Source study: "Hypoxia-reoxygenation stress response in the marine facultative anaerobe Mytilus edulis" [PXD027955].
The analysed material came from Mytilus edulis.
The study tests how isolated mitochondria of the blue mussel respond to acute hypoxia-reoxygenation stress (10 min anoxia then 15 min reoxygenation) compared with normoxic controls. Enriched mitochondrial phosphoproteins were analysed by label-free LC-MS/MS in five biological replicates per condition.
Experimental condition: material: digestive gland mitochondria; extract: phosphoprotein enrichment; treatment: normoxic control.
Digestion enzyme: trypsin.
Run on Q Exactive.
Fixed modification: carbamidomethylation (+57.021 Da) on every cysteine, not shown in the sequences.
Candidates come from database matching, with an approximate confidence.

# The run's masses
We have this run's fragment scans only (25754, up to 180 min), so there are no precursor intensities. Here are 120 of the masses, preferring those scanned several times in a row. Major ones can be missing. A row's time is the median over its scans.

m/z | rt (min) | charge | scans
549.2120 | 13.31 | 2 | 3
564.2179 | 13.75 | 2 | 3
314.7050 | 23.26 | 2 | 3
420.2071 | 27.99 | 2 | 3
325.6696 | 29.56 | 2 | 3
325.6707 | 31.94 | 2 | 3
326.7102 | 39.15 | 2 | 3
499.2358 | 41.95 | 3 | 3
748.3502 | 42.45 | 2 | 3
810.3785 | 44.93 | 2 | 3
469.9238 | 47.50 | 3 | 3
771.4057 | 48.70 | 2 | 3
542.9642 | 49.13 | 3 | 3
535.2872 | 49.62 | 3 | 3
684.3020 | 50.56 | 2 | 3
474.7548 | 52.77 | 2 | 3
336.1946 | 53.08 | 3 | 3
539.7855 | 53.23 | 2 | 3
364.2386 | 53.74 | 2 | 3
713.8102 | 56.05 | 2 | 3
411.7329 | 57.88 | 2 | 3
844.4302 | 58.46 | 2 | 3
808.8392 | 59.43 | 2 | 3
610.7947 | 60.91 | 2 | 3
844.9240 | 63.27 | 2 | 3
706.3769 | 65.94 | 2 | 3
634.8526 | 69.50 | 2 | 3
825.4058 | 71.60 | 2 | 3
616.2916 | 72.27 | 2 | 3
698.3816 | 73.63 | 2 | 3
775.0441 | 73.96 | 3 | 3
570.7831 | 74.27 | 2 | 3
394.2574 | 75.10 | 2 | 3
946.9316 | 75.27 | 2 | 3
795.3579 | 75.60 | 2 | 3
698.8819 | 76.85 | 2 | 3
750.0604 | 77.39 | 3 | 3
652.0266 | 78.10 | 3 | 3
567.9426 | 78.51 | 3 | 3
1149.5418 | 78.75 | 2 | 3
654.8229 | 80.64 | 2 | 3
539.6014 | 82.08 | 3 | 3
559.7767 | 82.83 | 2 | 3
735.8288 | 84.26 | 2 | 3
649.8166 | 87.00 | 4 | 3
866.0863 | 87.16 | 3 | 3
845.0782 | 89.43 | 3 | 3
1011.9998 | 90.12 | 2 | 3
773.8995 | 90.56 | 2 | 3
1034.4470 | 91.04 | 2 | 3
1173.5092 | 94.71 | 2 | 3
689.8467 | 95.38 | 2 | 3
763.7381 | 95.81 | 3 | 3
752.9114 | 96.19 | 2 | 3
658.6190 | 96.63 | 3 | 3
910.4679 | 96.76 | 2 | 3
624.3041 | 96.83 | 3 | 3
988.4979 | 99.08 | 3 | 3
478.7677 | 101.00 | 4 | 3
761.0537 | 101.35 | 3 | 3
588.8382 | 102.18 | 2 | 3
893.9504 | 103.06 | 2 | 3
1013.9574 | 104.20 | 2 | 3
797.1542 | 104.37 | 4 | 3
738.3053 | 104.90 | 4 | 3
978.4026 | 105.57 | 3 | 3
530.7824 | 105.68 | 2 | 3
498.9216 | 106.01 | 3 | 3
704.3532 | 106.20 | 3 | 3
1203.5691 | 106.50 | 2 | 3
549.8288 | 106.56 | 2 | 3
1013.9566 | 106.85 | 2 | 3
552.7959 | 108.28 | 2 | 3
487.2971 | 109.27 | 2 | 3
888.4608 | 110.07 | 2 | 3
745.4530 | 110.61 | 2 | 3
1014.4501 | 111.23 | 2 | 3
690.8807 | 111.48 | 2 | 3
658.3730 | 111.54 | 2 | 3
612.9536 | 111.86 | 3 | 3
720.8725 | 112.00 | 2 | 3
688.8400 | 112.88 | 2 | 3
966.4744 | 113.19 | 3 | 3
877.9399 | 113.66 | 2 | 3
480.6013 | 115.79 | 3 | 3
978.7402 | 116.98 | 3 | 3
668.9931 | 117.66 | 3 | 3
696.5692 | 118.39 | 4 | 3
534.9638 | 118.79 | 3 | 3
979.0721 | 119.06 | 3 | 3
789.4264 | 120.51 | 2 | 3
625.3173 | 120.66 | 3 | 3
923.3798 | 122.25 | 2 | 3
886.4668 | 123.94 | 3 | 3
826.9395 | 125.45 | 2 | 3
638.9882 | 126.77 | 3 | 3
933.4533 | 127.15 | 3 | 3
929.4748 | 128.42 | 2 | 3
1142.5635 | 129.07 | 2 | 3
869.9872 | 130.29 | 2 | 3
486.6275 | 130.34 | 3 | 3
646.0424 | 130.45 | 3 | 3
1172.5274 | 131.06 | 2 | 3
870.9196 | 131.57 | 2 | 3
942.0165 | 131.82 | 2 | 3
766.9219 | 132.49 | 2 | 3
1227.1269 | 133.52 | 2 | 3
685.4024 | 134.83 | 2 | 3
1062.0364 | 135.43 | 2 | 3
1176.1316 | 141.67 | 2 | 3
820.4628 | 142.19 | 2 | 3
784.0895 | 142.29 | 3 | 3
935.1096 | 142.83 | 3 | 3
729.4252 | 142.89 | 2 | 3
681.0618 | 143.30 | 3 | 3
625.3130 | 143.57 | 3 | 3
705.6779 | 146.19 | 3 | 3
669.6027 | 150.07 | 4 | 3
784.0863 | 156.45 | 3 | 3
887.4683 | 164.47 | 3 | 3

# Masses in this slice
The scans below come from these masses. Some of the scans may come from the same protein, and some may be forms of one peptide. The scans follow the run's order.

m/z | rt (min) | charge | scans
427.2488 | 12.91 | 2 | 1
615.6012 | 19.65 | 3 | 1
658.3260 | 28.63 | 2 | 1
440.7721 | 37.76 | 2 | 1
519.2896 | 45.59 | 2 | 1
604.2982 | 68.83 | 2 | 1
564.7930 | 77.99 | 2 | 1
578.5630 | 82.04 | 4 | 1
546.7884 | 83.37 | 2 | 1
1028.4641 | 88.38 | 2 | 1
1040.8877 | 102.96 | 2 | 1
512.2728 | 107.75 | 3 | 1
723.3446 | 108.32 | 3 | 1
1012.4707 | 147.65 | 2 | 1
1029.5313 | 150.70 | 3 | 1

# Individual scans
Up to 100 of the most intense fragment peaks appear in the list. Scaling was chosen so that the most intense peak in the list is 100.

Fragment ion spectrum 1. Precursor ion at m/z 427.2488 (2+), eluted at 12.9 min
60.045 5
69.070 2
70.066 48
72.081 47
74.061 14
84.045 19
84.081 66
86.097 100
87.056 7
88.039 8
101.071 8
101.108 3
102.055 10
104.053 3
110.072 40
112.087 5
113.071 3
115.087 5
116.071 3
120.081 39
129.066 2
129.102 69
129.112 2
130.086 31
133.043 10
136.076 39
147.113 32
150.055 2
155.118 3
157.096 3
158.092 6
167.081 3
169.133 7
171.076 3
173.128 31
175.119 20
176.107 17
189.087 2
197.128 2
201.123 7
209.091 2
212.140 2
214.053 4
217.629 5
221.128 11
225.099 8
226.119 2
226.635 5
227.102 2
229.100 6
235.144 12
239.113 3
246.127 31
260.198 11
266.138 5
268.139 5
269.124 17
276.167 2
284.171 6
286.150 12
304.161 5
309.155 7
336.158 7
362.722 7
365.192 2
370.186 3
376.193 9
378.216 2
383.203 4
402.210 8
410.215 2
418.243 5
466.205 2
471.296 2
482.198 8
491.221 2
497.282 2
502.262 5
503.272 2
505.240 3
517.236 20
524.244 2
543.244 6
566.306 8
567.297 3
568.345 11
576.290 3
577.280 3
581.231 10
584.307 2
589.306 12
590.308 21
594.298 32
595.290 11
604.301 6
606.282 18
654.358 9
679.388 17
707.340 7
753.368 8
Sequences that fit:
- ERPPNLK - 65%
Peak annotations:
mz,ion
70.07,imm P
84.05,imm E-H2O
84.08,imm K-NH3
86.10,imm L/I
87.06,imm N
101.11,imm K
102.06,a1
112.09,imm R-NH3
129.10,y1-H2O
129.11,imm R
130.09,y1-NH3
147.11,y1
260.20,y2
268.14,b2-H2O
269.12,b2-NH3
286.15,b2
309.16,int PPN
362.72,y6++
365.19,b3-H2O
383.20,b3
418.24,p-H2O++
471.30,y4
566.31,a5
568.35,y5
576.29,b5-H2O
594.30,b5

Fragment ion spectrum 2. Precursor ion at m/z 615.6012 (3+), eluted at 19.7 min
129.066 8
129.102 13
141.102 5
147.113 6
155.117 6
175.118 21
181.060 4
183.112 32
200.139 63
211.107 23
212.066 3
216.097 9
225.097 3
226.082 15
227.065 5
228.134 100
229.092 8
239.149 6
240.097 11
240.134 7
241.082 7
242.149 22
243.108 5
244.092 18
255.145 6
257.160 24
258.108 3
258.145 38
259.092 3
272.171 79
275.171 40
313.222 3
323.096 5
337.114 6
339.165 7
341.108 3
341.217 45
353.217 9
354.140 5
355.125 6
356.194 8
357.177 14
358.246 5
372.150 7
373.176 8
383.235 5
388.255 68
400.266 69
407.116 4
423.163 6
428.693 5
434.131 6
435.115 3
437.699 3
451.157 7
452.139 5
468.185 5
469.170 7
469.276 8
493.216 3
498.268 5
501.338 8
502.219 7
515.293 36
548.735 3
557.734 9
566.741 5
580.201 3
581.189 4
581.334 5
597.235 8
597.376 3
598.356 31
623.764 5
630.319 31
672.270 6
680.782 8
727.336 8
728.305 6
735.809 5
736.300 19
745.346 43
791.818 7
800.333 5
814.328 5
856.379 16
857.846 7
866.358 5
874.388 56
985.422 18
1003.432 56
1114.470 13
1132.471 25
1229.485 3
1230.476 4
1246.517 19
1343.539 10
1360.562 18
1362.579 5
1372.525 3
Sequences that fit:
- LNEQNNEEEDDDKPR - 99%
Peak annotations:
mz,ion
175.12,y1
200.14,a2
211.11,b2-NH3
216.10,int NE-CO
226.08,int NE-H2O
228.13,b2
229.09,int NN
240.10,int EQ-H2O
241.08,int EE-H2O
243.11,int QN
244.09,int NE
255.15,y2-NH3
258.11,int EQ
259.09,int EE
272.17,y2
339.17,b3-H2O
354.14,int NEQ-H2O
357.18,b3
372.15,int NEQ
373.18,y6++
400.27,y3
428.69,y7-H2O++
437.70,y7++
493.22,y8-H2O++
498.27,y4-NH3
502.22,y8++
515.29,y4
557.73,y9-H2O++
566.74,y9++
623.76,y10++
630.32,y5
672.27,y11-NH3++
680.78,y11++
727.34,y6-H2O
735.81,y12-H2O++
736.30,y12-NH3++
745.35,y6
800.33,y13-H2O++
856.38,y7-H2O
857.85,y14-NH3++
866.36,y14++
874.39,y7
985.42,y8-H2O
1003.43,y8
1114.47,y9-H2O
1132.47,y9
1229.49,y10-NH3
1246.52,y10
1343.54,y11-NH3
1360.56,y11

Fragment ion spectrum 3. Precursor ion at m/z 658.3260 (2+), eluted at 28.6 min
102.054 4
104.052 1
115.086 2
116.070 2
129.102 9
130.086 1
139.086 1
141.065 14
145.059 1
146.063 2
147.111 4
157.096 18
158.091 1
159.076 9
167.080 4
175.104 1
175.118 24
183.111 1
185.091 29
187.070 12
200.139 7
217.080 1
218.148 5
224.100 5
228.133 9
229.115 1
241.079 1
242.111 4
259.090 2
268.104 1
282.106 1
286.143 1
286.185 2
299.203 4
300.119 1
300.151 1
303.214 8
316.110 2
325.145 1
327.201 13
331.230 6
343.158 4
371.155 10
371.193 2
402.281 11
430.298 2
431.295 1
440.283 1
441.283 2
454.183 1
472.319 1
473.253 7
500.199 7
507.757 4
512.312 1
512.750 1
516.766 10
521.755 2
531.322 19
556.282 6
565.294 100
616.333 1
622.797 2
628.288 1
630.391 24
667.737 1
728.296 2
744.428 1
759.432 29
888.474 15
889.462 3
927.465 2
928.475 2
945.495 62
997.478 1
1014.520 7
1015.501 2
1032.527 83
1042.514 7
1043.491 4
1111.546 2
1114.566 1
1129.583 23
Sequences that fit:
- ADPSGEEVEVKR - 99%
Peak annotations:
mz,ion
102.05,imm E
145.06,int SG
157.10,int PS-CO
158.09,y1-NH3
159.08,a2
167.08,int PS-H2O
175.12,y1
185.09,int PS
187.07,b2
224.10,int PSG-H2O
241.08,int EE-H2O
242.11,int PSG
259.09,int EE
282.11,int DPS-H2O
286.19,y2-NH3
300.12,int DPS
303.21,y2
316.11,int GEE
343.16,a4
371.16,b4
402.28,y3
473.25,y8++
500.20,int PSGEE
507.76,y9-H2O++
516.77,y9++
531.32,y4
565.29,y10++
630.39,y5
759.43,y6
888.47,y7
928.48,y8-NH3
945.50,y8
1014.52,y9-H2O
1015.50,y9-NH3
1032.53,y9
1129.58,y10

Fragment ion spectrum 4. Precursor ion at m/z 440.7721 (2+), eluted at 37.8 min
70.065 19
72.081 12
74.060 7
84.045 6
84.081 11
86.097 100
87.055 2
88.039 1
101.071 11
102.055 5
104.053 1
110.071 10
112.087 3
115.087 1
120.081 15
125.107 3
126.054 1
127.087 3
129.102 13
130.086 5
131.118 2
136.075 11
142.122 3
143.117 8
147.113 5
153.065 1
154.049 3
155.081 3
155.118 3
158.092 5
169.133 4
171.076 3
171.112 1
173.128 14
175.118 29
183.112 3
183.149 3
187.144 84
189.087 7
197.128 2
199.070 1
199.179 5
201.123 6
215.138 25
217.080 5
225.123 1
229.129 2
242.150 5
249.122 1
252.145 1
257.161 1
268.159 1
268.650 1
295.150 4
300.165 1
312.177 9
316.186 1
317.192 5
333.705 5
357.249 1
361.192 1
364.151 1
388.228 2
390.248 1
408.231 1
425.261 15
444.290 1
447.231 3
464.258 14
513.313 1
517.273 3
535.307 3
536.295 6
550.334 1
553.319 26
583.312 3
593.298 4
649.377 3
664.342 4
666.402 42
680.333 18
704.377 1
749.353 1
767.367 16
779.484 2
Sequences that fit:
- TLLQIHR - 99%
Peak annotations:
mz,ion
74.06,a1
84.05,imm Q-NH3
86.10,imm L/I
101.07,imm Q
110.07,imm H
112.09,imm R-NH3
158.09,y1-NH3
175.12,y1
187.14,a2
197.13,b2-H2O
215.14,b2
242.15,int LQ
268.65,y4-NH3++
295.15,y2-NH3
312.18,y2
333.71,y5++
390.25,y6++
408.23,y3-NH3
425.26,y3
535.31,y4-H2O
536.30,y4-NH3
553.32,y4
649.38,y5-NH3
666.40,y5
779.48,y6

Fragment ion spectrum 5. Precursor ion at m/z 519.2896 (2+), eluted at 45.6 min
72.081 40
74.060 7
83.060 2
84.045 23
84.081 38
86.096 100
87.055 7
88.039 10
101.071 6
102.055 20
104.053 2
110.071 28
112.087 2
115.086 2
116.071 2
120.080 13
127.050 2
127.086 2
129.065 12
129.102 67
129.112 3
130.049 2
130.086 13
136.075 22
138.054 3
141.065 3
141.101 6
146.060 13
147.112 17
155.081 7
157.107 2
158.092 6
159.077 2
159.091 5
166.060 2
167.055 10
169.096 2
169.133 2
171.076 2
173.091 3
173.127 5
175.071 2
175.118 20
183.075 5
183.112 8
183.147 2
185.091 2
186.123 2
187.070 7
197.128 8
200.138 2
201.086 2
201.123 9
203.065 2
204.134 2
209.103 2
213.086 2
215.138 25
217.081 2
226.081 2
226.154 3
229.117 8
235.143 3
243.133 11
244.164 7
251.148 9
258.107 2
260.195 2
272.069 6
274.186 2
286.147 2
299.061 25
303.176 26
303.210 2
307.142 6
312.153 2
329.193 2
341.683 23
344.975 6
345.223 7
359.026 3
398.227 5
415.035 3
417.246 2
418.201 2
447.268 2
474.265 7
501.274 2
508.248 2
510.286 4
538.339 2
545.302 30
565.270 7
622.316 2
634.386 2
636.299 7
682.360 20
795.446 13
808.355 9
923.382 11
Sequences that fit:
- EILHAEGIR - 99%
Peak annotations:
mz,ion
84.05,imm E-H2O
86.10,imm L/I
102.06,a1
110.07,imm H
112.09,imm R-NH3
129.11,imm R
157.11,y1-H2O
158.09,y1-NH3
175.12,y1
215.14,a2
243.13,b2
258.11,int AEG
341.68,y6++
345.22,y3
398.23,y7++
474.27,y4
510.29,p-H2O++
545.30,y5
682.36,y6
795.45,y7

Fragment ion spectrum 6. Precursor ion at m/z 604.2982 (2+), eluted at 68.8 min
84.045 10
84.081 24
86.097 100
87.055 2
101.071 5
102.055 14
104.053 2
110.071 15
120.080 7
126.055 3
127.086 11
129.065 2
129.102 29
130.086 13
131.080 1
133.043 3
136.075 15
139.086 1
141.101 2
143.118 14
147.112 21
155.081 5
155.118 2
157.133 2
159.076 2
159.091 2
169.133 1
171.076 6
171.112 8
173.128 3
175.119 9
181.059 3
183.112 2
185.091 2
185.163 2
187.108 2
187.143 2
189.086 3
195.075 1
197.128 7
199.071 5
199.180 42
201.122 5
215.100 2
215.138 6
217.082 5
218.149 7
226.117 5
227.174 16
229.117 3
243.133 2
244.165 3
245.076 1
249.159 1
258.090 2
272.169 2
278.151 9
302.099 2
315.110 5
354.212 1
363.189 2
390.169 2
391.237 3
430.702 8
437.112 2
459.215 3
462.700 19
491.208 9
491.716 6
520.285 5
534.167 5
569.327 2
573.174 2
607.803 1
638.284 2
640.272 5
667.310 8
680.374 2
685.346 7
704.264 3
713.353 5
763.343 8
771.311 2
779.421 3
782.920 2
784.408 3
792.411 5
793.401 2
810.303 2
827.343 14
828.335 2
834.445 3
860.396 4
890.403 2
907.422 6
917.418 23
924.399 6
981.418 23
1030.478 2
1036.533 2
Sequences that fit:
- LLGPCM[+15.9949]EIMK - 99%
Peak annotations:
mz,ion
84.05,imm E-H2O
84.08,imm K-NH3
86.10,imm L/I
102.06,imm E
104.05,imm M
127.09,int GP-CO
129.10,y1-H2O
130.09,y1-NH3
133.04,imm C(cam)
143.12,int LG-CO
147.11,y1
155.08,int GP
171.11,int LG
199.18,a2
215.14,int EI-CO
227.17,b2
243.13,int EI
258.09,int PC
278.15,y2
315.11,int GPC
390.17,int M[+15.9949]EI
391.24,y3
430.70,y7-CH4SO++
437.11,int CM[+15.9949]E
459.22,y8-CH4SO++
462.70,y7++
491.21,y8++
520.29,y4
534.17,int PCM[+15.9949]E
667.31,y5
763.34,y6-CH4SO
827.34,y6
860.40,y7-CH4SO
917.42,y8-CH4SO
924.40,y7
981.42,y8

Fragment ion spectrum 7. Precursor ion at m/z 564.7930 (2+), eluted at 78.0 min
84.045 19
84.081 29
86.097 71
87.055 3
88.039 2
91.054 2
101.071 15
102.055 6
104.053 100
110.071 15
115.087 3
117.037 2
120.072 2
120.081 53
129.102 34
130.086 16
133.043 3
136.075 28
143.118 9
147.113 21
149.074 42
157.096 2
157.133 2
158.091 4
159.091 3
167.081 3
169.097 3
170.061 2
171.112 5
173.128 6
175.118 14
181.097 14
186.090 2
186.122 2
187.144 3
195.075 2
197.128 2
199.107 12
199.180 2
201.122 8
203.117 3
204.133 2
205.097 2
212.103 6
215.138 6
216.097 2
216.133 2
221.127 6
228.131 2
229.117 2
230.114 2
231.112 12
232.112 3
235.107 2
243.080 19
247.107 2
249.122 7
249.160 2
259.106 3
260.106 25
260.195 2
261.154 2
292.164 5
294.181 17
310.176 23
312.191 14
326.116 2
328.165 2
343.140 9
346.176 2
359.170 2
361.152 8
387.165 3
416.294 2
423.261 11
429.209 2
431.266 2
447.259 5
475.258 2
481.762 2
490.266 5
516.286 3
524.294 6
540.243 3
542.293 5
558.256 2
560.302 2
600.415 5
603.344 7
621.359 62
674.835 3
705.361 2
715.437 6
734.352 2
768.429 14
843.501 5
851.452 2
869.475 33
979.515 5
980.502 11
Sequences that fit:
- MQTFPTLYK - 99%
Peak annotations:
mz,ion
84.05,imm Q-NH3
84.08,imm K-NH3
86.10,imm L/I
101.07,imm Q
104.05,imm M
120.08,imm F
129.10,y1-H2O
130.09,y1-NH3
136.08,imm Y
147.11,y1
171.11,int PT-CO
181.10,int PT-H2O
187.14,int TL-CO
197.13,int TL-H2O
199.11,int PT
212.10,int QT-H2O
215.14,int TL
221.13,int TF-CO
230.11,int QT
231.11,int TF-H2O
232.11,a2
243.08,b2-NH3
249.12,int TF
260.11,b2
292.16,y2-H2O
294.18,int PTL-H2O
310.18,y2
312.19,int PTL
328.17,int TFP-H2O
343.14,b3-H2O
346.18,int TFP
361.15,b3
423.26,y3
475.26,int PTLY
490.27,y8-H2O++
603.34,y5-H2O
621.36,y5
768.43,y6
869.48,y7
979.52,y8-H2O
980.50,y8-NH3

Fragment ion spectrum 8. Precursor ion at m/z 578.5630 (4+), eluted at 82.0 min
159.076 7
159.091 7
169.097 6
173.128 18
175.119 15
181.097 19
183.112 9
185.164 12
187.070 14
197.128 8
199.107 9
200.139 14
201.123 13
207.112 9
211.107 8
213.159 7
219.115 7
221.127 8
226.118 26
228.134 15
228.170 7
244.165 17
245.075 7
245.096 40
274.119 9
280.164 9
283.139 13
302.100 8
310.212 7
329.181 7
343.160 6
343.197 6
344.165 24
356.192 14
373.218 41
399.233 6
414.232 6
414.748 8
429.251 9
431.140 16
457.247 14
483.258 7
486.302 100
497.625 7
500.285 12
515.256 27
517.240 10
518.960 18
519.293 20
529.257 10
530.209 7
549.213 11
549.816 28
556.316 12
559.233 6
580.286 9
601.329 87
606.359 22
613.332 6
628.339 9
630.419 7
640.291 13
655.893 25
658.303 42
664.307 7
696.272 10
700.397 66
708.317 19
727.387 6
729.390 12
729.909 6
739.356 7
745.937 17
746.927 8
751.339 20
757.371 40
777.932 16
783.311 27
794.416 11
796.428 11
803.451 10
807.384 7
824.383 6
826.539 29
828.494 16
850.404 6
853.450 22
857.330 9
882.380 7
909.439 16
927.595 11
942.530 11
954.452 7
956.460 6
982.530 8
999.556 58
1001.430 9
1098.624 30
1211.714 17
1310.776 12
Sequences that fit:
- VKDADEVPM[+15.9949]VLVGNKVDLPTR - 99%
Peak annotations:
mz,ion
159.08,int DA-CO
175.12,y1
185.16,int VL-CO
187.07,int DA
197.13,int VP
199.11,b4-NH3++
213.16,int VL
228.17,b2
245.08,int DE
245.10,int PM[+15.9949]
302.10,int DAD
343.20,b3
344.17,int VPM[+15.9949]
356.19,y3-NH3
373.22,y3
399.23,int VGNK
414.23,b4
414.75,y7++
431.14,int DADE
457.25,int PM[+15.9949]VL
486.30,y4
500.29,y9++
518.96,y14+++
519.29,y14+++ isotope
529.26,b5
549.82,y10++
556.32,int PM[+15.9949]VLV
601.33,y5
606.36,y11++
613.33,int PM[+15.9949]VLVG
640.29,b6-H2O
655.89,y12++
658.30,b6
700.40,y6
739.36,b7-H2O
745.94,y14-CH4SO++
757.37,b7
777.93,y14++
828.49,y7
942.53,y8
982.53,y9-NH3
999.56,y9
1098.62,y10
1211.71,y11
1310.78,y12

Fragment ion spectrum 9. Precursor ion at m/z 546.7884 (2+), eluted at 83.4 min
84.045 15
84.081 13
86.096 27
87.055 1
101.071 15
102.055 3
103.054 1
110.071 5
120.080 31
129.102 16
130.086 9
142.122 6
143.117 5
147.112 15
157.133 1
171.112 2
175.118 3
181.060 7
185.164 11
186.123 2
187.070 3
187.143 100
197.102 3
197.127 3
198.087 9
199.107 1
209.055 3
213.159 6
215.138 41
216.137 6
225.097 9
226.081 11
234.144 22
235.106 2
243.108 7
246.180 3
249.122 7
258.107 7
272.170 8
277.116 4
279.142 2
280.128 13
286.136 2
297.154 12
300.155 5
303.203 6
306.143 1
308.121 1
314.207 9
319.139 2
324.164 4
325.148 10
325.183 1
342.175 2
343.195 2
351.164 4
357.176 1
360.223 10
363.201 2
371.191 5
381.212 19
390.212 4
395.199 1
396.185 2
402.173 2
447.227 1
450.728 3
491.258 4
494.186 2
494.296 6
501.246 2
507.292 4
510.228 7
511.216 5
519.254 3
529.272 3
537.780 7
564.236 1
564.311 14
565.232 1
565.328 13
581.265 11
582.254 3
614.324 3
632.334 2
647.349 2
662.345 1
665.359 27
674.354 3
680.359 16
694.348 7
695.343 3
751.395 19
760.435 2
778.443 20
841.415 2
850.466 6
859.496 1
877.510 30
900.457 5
Sequences that fit:
- QNVADALFSK - 99%
Peak annotations:
mz,ion
84.05,imm Q-NH3
84.08,imm K-NH3
86.10,imm L/I
87.06,imm N
101.07,a1
120.08,imm F
129.10,y1-H2O
130.09,y1-NH3
147.11,y1
216.14,y2-H2O
225.10,b2-H2O
226.08,b2-NH3
234.14,y2
243.11,b2
258.11,int ADA
286.14,int VAD
300.16,int DAL
324.16,b3-H2O
325.15,b3-NH3
342.18,b3
357.18,int VADA
363.20,y3-H2O
371.19,int ADAL
381.21,y3
395.20,b4-H2O
396.19,b4-NH3
494.30,y4
510.23,b5-H2O
511.22,b5-NH3
537.78,p-H2O++
565.33,y5
581.27,b6-H2O
582.25,b6-NH3
662.35,y6-H2O
680.36,y6
694.35,b7-H2O
751.40,y7
841.42,b8-H2O
850.47,y8
Probably mixed in: TIVLTGFGGVK, 2+, precursor 546.33. Ions: b2 215.14, y2 246.18, y3 303.20, b3 314.21, y4 360.22, y5 507.29, y6 564.31, y7 665.36, y8 778.44, y9 877.51

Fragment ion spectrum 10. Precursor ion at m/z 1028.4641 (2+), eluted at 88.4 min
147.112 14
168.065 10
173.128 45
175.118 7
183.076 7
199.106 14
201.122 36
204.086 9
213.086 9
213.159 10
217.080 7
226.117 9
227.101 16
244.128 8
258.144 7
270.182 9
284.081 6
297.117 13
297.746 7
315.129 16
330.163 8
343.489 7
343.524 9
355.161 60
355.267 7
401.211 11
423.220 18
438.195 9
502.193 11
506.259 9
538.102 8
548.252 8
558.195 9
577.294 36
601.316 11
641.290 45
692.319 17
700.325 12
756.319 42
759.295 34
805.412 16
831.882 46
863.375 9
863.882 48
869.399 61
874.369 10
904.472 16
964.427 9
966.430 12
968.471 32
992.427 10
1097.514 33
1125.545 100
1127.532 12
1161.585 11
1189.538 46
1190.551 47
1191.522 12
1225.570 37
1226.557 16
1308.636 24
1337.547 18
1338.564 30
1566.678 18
Sequences that fit:
- SLEPEQM[+15.9949]QEVLDAM[+15.9949]FEK - 99%
Peak annotations:
mz,ion
147.11,y1
173.13,a2
201.12,b2
258.14,y2-H2O
330.16,b3
355.16,int PEQ
423.22,y3
502.19,int PEQM[+15.9949]
506.26,y4-CH4SO
577.29,y5-CH4SO
641.29,y5
692.32,y6-CH4SO
756.32,y6
759.30,int PEQM[+15.9949]QE
831.88,y14-CH4SO++
863.88,y14++
869.40,y7
904.47,y8-CH4SO
968.47,y8
1097.51,y9
1225.57,y10

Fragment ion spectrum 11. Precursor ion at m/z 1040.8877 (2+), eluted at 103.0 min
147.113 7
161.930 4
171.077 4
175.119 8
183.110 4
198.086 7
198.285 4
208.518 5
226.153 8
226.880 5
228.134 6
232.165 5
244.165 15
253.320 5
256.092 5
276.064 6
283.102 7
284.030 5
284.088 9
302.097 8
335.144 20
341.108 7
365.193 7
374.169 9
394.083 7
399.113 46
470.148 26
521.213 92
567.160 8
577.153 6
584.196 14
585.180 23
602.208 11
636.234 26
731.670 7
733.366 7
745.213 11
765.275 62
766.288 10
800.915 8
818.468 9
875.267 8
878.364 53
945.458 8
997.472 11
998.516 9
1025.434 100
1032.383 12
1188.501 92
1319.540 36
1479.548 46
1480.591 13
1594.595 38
Sequences that fit:
- QGDDADCMYFIEDGECR - 99%
Peak annotations:
mz,ion
175.12,y1
276.06,int DC
283.10,b3-H2O
284.09,b3-NH3
302.10,int DDA
335.14,y2
399.11,b4-NH3
470.15,b5-NH3
521.21,y4
584.20,b6-H2O
585.18,b6-NH3
602.21,b6
636.23,y5
745.21,b7-NH3
765.28,y6
875.27,b8-H2O
878.36,y7
1025.43,y8
1032.38,p-NH3++
1188.50,y9
1319.54,y10
1479.55,y11
1594.60,y12

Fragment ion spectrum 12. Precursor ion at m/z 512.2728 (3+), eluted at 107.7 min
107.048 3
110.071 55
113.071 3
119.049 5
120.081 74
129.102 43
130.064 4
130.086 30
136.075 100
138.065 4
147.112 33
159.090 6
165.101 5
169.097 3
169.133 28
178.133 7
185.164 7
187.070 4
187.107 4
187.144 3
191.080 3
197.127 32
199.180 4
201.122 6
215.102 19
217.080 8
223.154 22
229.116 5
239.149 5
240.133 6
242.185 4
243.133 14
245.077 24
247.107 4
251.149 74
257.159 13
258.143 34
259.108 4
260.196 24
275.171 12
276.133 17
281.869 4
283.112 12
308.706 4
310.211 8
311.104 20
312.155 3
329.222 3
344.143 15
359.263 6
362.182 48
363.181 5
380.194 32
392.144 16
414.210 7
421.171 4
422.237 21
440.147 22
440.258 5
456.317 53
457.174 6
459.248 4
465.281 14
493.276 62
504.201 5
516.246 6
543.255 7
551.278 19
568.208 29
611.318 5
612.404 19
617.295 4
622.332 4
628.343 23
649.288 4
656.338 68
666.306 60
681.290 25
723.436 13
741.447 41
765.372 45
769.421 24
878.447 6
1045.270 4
Sequences that fit:
- M[+15.9949]YEQLIEGVPVLK - 90%
Peak annotations:
mz,ion
129.10,y1-H2O
130.09,y1-NH3
136.08,imm Y
147.11,y1
242.19,y2-H2O
247.11,b2-CH4SO
260.20,y2
283.11,a2
310.21,int PVL
311.10,b2
359.26,y3
421.17,int YEQ
440.15,b3
456.32,y4
568.21,b4
612.40,y6
617.30,b5-CH4SO
681.29,b5
723.44,y7-H2O
741.45,y7
Probably mixed in: HLELYLVDEFQK, 3+, precursor 511.94. Ions: b2 251.15, y2 275.17, b3 380.19, y3 422.24, b4 493.28, y4 551.28, b5 656.34, y5 666.31, y6 765.37, b6 769.42

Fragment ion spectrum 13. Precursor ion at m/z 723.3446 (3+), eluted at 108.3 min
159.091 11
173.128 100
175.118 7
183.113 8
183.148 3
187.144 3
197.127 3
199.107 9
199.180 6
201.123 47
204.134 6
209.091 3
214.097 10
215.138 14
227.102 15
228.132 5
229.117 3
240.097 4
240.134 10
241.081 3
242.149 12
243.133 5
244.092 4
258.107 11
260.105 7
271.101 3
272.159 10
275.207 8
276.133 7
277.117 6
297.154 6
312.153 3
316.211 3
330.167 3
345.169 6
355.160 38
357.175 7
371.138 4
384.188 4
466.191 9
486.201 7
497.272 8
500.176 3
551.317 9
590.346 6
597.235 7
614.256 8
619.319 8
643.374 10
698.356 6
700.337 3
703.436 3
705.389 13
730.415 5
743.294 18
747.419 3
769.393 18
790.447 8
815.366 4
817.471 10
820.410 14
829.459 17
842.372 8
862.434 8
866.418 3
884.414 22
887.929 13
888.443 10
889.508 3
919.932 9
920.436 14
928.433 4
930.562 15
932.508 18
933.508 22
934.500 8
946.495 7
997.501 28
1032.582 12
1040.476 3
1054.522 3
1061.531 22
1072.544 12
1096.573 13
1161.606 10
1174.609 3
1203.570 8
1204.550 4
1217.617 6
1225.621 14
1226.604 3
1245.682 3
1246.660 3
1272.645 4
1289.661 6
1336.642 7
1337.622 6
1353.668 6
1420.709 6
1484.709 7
Against scan 10, the neutral mass is about 112.10 Da heavier. Recurring here: that scan's b2 and b3. Shifted by that mass, divided by the ion's charge: that scan's y14++ to 919.93 (y15++ here).
Sequences that fit:
- SLEPEQMQEVLDAM[+15.9949]FEKK - 99%
Peak annotations:
mz,ion
173.13,a2
183.11,b2-H2O
201.12,b2
275.21,y2
312.15,b3-H2O
330.17,b3
355.16,int PEQ
357.18,int QEV
486.20,int PEQM
551.32,y4
614.26,int PEQMQ
698.36,y5
705.39,y6-CH4SO
769.39,y6
815.37,b7
866.42,y7-H2O
884.41,y7
919.93,y15++
920.44,y15++ isotope
933.51,y8-CH4SO
997.50,y8
1096.57,y9
1161.61,y10-CH4SO
1225.62,y10
1336.64,y11-NH3
1353.67,y11
1420.71,y12-CH4SO
1484.71,y12

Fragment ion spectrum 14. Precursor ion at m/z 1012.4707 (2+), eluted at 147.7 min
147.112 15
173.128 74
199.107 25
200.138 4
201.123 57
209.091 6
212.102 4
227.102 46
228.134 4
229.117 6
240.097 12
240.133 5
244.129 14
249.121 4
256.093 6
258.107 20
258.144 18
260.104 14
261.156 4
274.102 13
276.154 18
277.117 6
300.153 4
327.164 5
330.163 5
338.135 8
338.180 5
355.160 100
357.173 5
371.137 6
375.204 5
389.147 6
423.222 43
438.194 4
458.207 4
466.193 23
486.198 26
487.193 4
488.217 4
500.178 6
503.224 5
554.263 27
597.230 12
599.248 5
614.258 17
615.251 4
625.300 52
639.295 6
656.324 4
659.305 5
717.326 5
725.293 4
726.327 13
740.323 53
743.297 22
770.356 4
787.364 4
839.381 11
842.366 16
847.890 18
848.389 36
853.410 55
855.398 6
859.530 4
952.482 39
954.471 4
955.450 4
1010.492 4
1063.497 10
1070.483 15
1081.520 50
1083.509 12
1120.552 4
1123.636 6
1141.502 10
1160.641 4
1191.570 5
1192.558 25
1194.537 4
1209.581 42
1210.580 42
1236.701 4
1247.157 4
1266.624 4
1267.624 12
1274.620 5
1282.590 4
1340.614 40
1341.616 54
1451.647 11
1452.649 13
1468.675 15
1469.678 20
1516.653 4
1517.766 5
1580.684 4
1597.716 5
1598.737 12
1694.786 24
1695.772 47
Compared with scan 10, this peptide measures about 31.99 Da lighter. Recurring here: scan 10's b2, b3, y1 and y3. Shifted by that mass, divided by the ion's charge: scan 10's y14++ to 847.89.
Sequences that fit:
- SLEPEQMQEVLDAMFEK - 99%
Peak annotations:
mz,ion
147.11,y1
173.13,a2
199.11,int EP-CO
201.12,b2
209.09,int EP-H2O
227.10,int EP
229.12,int EV
240.10,int EQ-H2O
249.12,int FE-CO
258.11,int EQ
258.14,y2-H2O
260.10,int QM
276.15,y2
277.12,int FE
300.15,int LDA
330.16,b3
355.16,int PEQ
357.17,int QEV
371.14,int EQM-H2O
389.15,int EQM
423.22,y3
486.20,int PEQM
488.22,int MQEV
554.26,y4
614.26,int PEQMQ
625.30,y5
726.33,y12-NH3++
740.32,y6
743.30,int PEQMQE
839.38,y14-NH3++
847.89,y14++
848.39,y14++ isotope
853.41,y7
952.48,y8
1081.52,y9
1191.57,y10-H2O
1192.56,y10-NH3
1209.58,y10
1210.58,y10 isotope
1340.61,y11
1341.62,y11 isotope
1451.65,y12-NH3
1452.65,y12-NH3 isotope
1468.68,y12
1469.68,y12 isotope
1580.68,y13-NH3
1597.72,y13

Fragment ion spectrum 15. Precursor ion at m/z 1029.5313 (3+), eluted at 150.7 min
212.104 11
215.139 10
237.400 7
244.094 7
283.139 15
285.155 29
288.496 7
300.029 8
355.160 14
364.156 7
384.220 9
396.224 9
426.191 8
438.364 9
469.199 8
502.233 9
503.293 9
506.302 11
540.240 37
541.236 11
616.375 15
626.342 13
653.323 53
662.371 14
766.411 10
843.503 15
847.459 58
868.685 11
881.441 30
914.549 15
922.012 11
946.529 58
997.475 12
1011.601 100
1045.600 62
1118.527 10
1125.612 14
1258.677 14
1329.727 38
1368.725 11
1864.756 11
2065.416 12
Sequences that fit:
- NPAADAIIDFVAGCNGGIANVVVGQSLDTVK via the M+1 peak - 75%
- NPAADAIIDFVAGCN[+0.9840]GGIANVVVGQSLDTVK - 15%
Peak annotations, taking the likeliest candidate:
mz,ion
212.10,b2
283.14,b3
285.16,int ANV
355.16,int PAAD
384.22,int ANVV
469.20,b5
540.24,b6
653.32,b7
662.37,y6
766.41,b8
847.46,y8
881.44,b9
946.53,y9
1045.60,y10
1258.68,y12
1329.73,y13

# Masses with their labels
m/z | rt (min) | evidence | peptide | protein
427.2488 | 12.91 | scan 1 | ERPPNLK (uncertain) | cAMP-dependent protein kinase type II regulatory subunit (A0A8S3THE1), if the peptide is right
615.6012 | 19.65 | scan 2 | LNEQNNEEEDDDKPR | cAMP-dependent protein kinase type II regulatory subunit (A0A8S3THE1)
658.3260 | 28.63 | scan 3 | ADPSGEEVEVKR | cAMP-dependent protein kinase type II regulatory subunit (A0A8S3THE1)
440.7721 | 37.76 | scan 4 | TLLQIHR | SLC25A2_15 (A0A8S3TBP2)
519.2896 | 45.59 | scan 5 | EILHAEGIR | SLC25A2_15 (A0A8S3TBP2)
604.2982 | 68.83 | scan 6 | LLGPCM[+15.9949]EIMK | cAMP-dependent protein kinase type II regulatory subunit (A0A8S3THE1)
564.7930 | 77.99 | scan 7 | MQTFPTLYK | SLC25A2_15 (A0A8S3TBP2)
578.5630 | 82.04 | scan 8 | VKDADEVPM[+15.9949]VLVGNKVDLPTR | small monomeric GTPase (A0A8S3T476)
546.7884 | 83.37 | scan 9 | QNVADALFSK | cAMP-dependent protein kinase type II regulatory subunit (A0A8S3THE1)
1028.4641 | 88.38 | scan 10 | SLEPEQM[+15.9949]QEVLDAM[+15.9949]FEK | cAMP-dependent protein kinase type II regulatory subunit (A0A8S3THE1)
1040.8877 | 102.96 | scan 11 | QGDDADCMYFIEDGECR | cAMP-dependent protein kinase type II regulatory subunit (A0A8S3THE1)
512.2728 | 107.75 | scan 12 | M[+15.9949]YEQLIEGVPVLK | cAMP-dependent protein kinase type II regulatory subunit (A0A8S3THE1)
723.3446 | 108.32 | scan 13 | SLEPEQMQEVLDAM[+15.9949]FEKK | cAMP-dependent protein kinase type II regulatory subunit (A0A8S3THE1)
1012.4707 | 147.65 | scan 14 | SLEPEQMQEVLDAMFEK | cAMP-dependent protein kinase type II regulatory subunit (A0A8S3THE1)
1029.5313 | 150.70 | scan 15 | NPAADAIIDFVAGCNGGIANVVVGQSLDTVK via the M+1 peak (uncertain) | SLC25A2_15 (A0A8S3TBP2)

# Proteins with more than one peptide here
- Scans 2, 3, 6, 9, 10, 11, 12, 13 and 14: 8 peptides of cAMP-dependent protein kinase type II regulatory subunit (MEDL_45752, A0A8S3THE1). These scans cover residues 39-53, 122-139, 227-239, 247-256, 267-283, 290-301 and 342-351 of its 372 residues. Scan 1 may belong here too.
- Scans 4, 5, 7 and 15: 4 peptides of SLC25A2_15 (MEDL_43792, A0A8S3TBP2). These scans cover residues 33-63, 66-74, 192-200 and 287-293 of its 337 residues.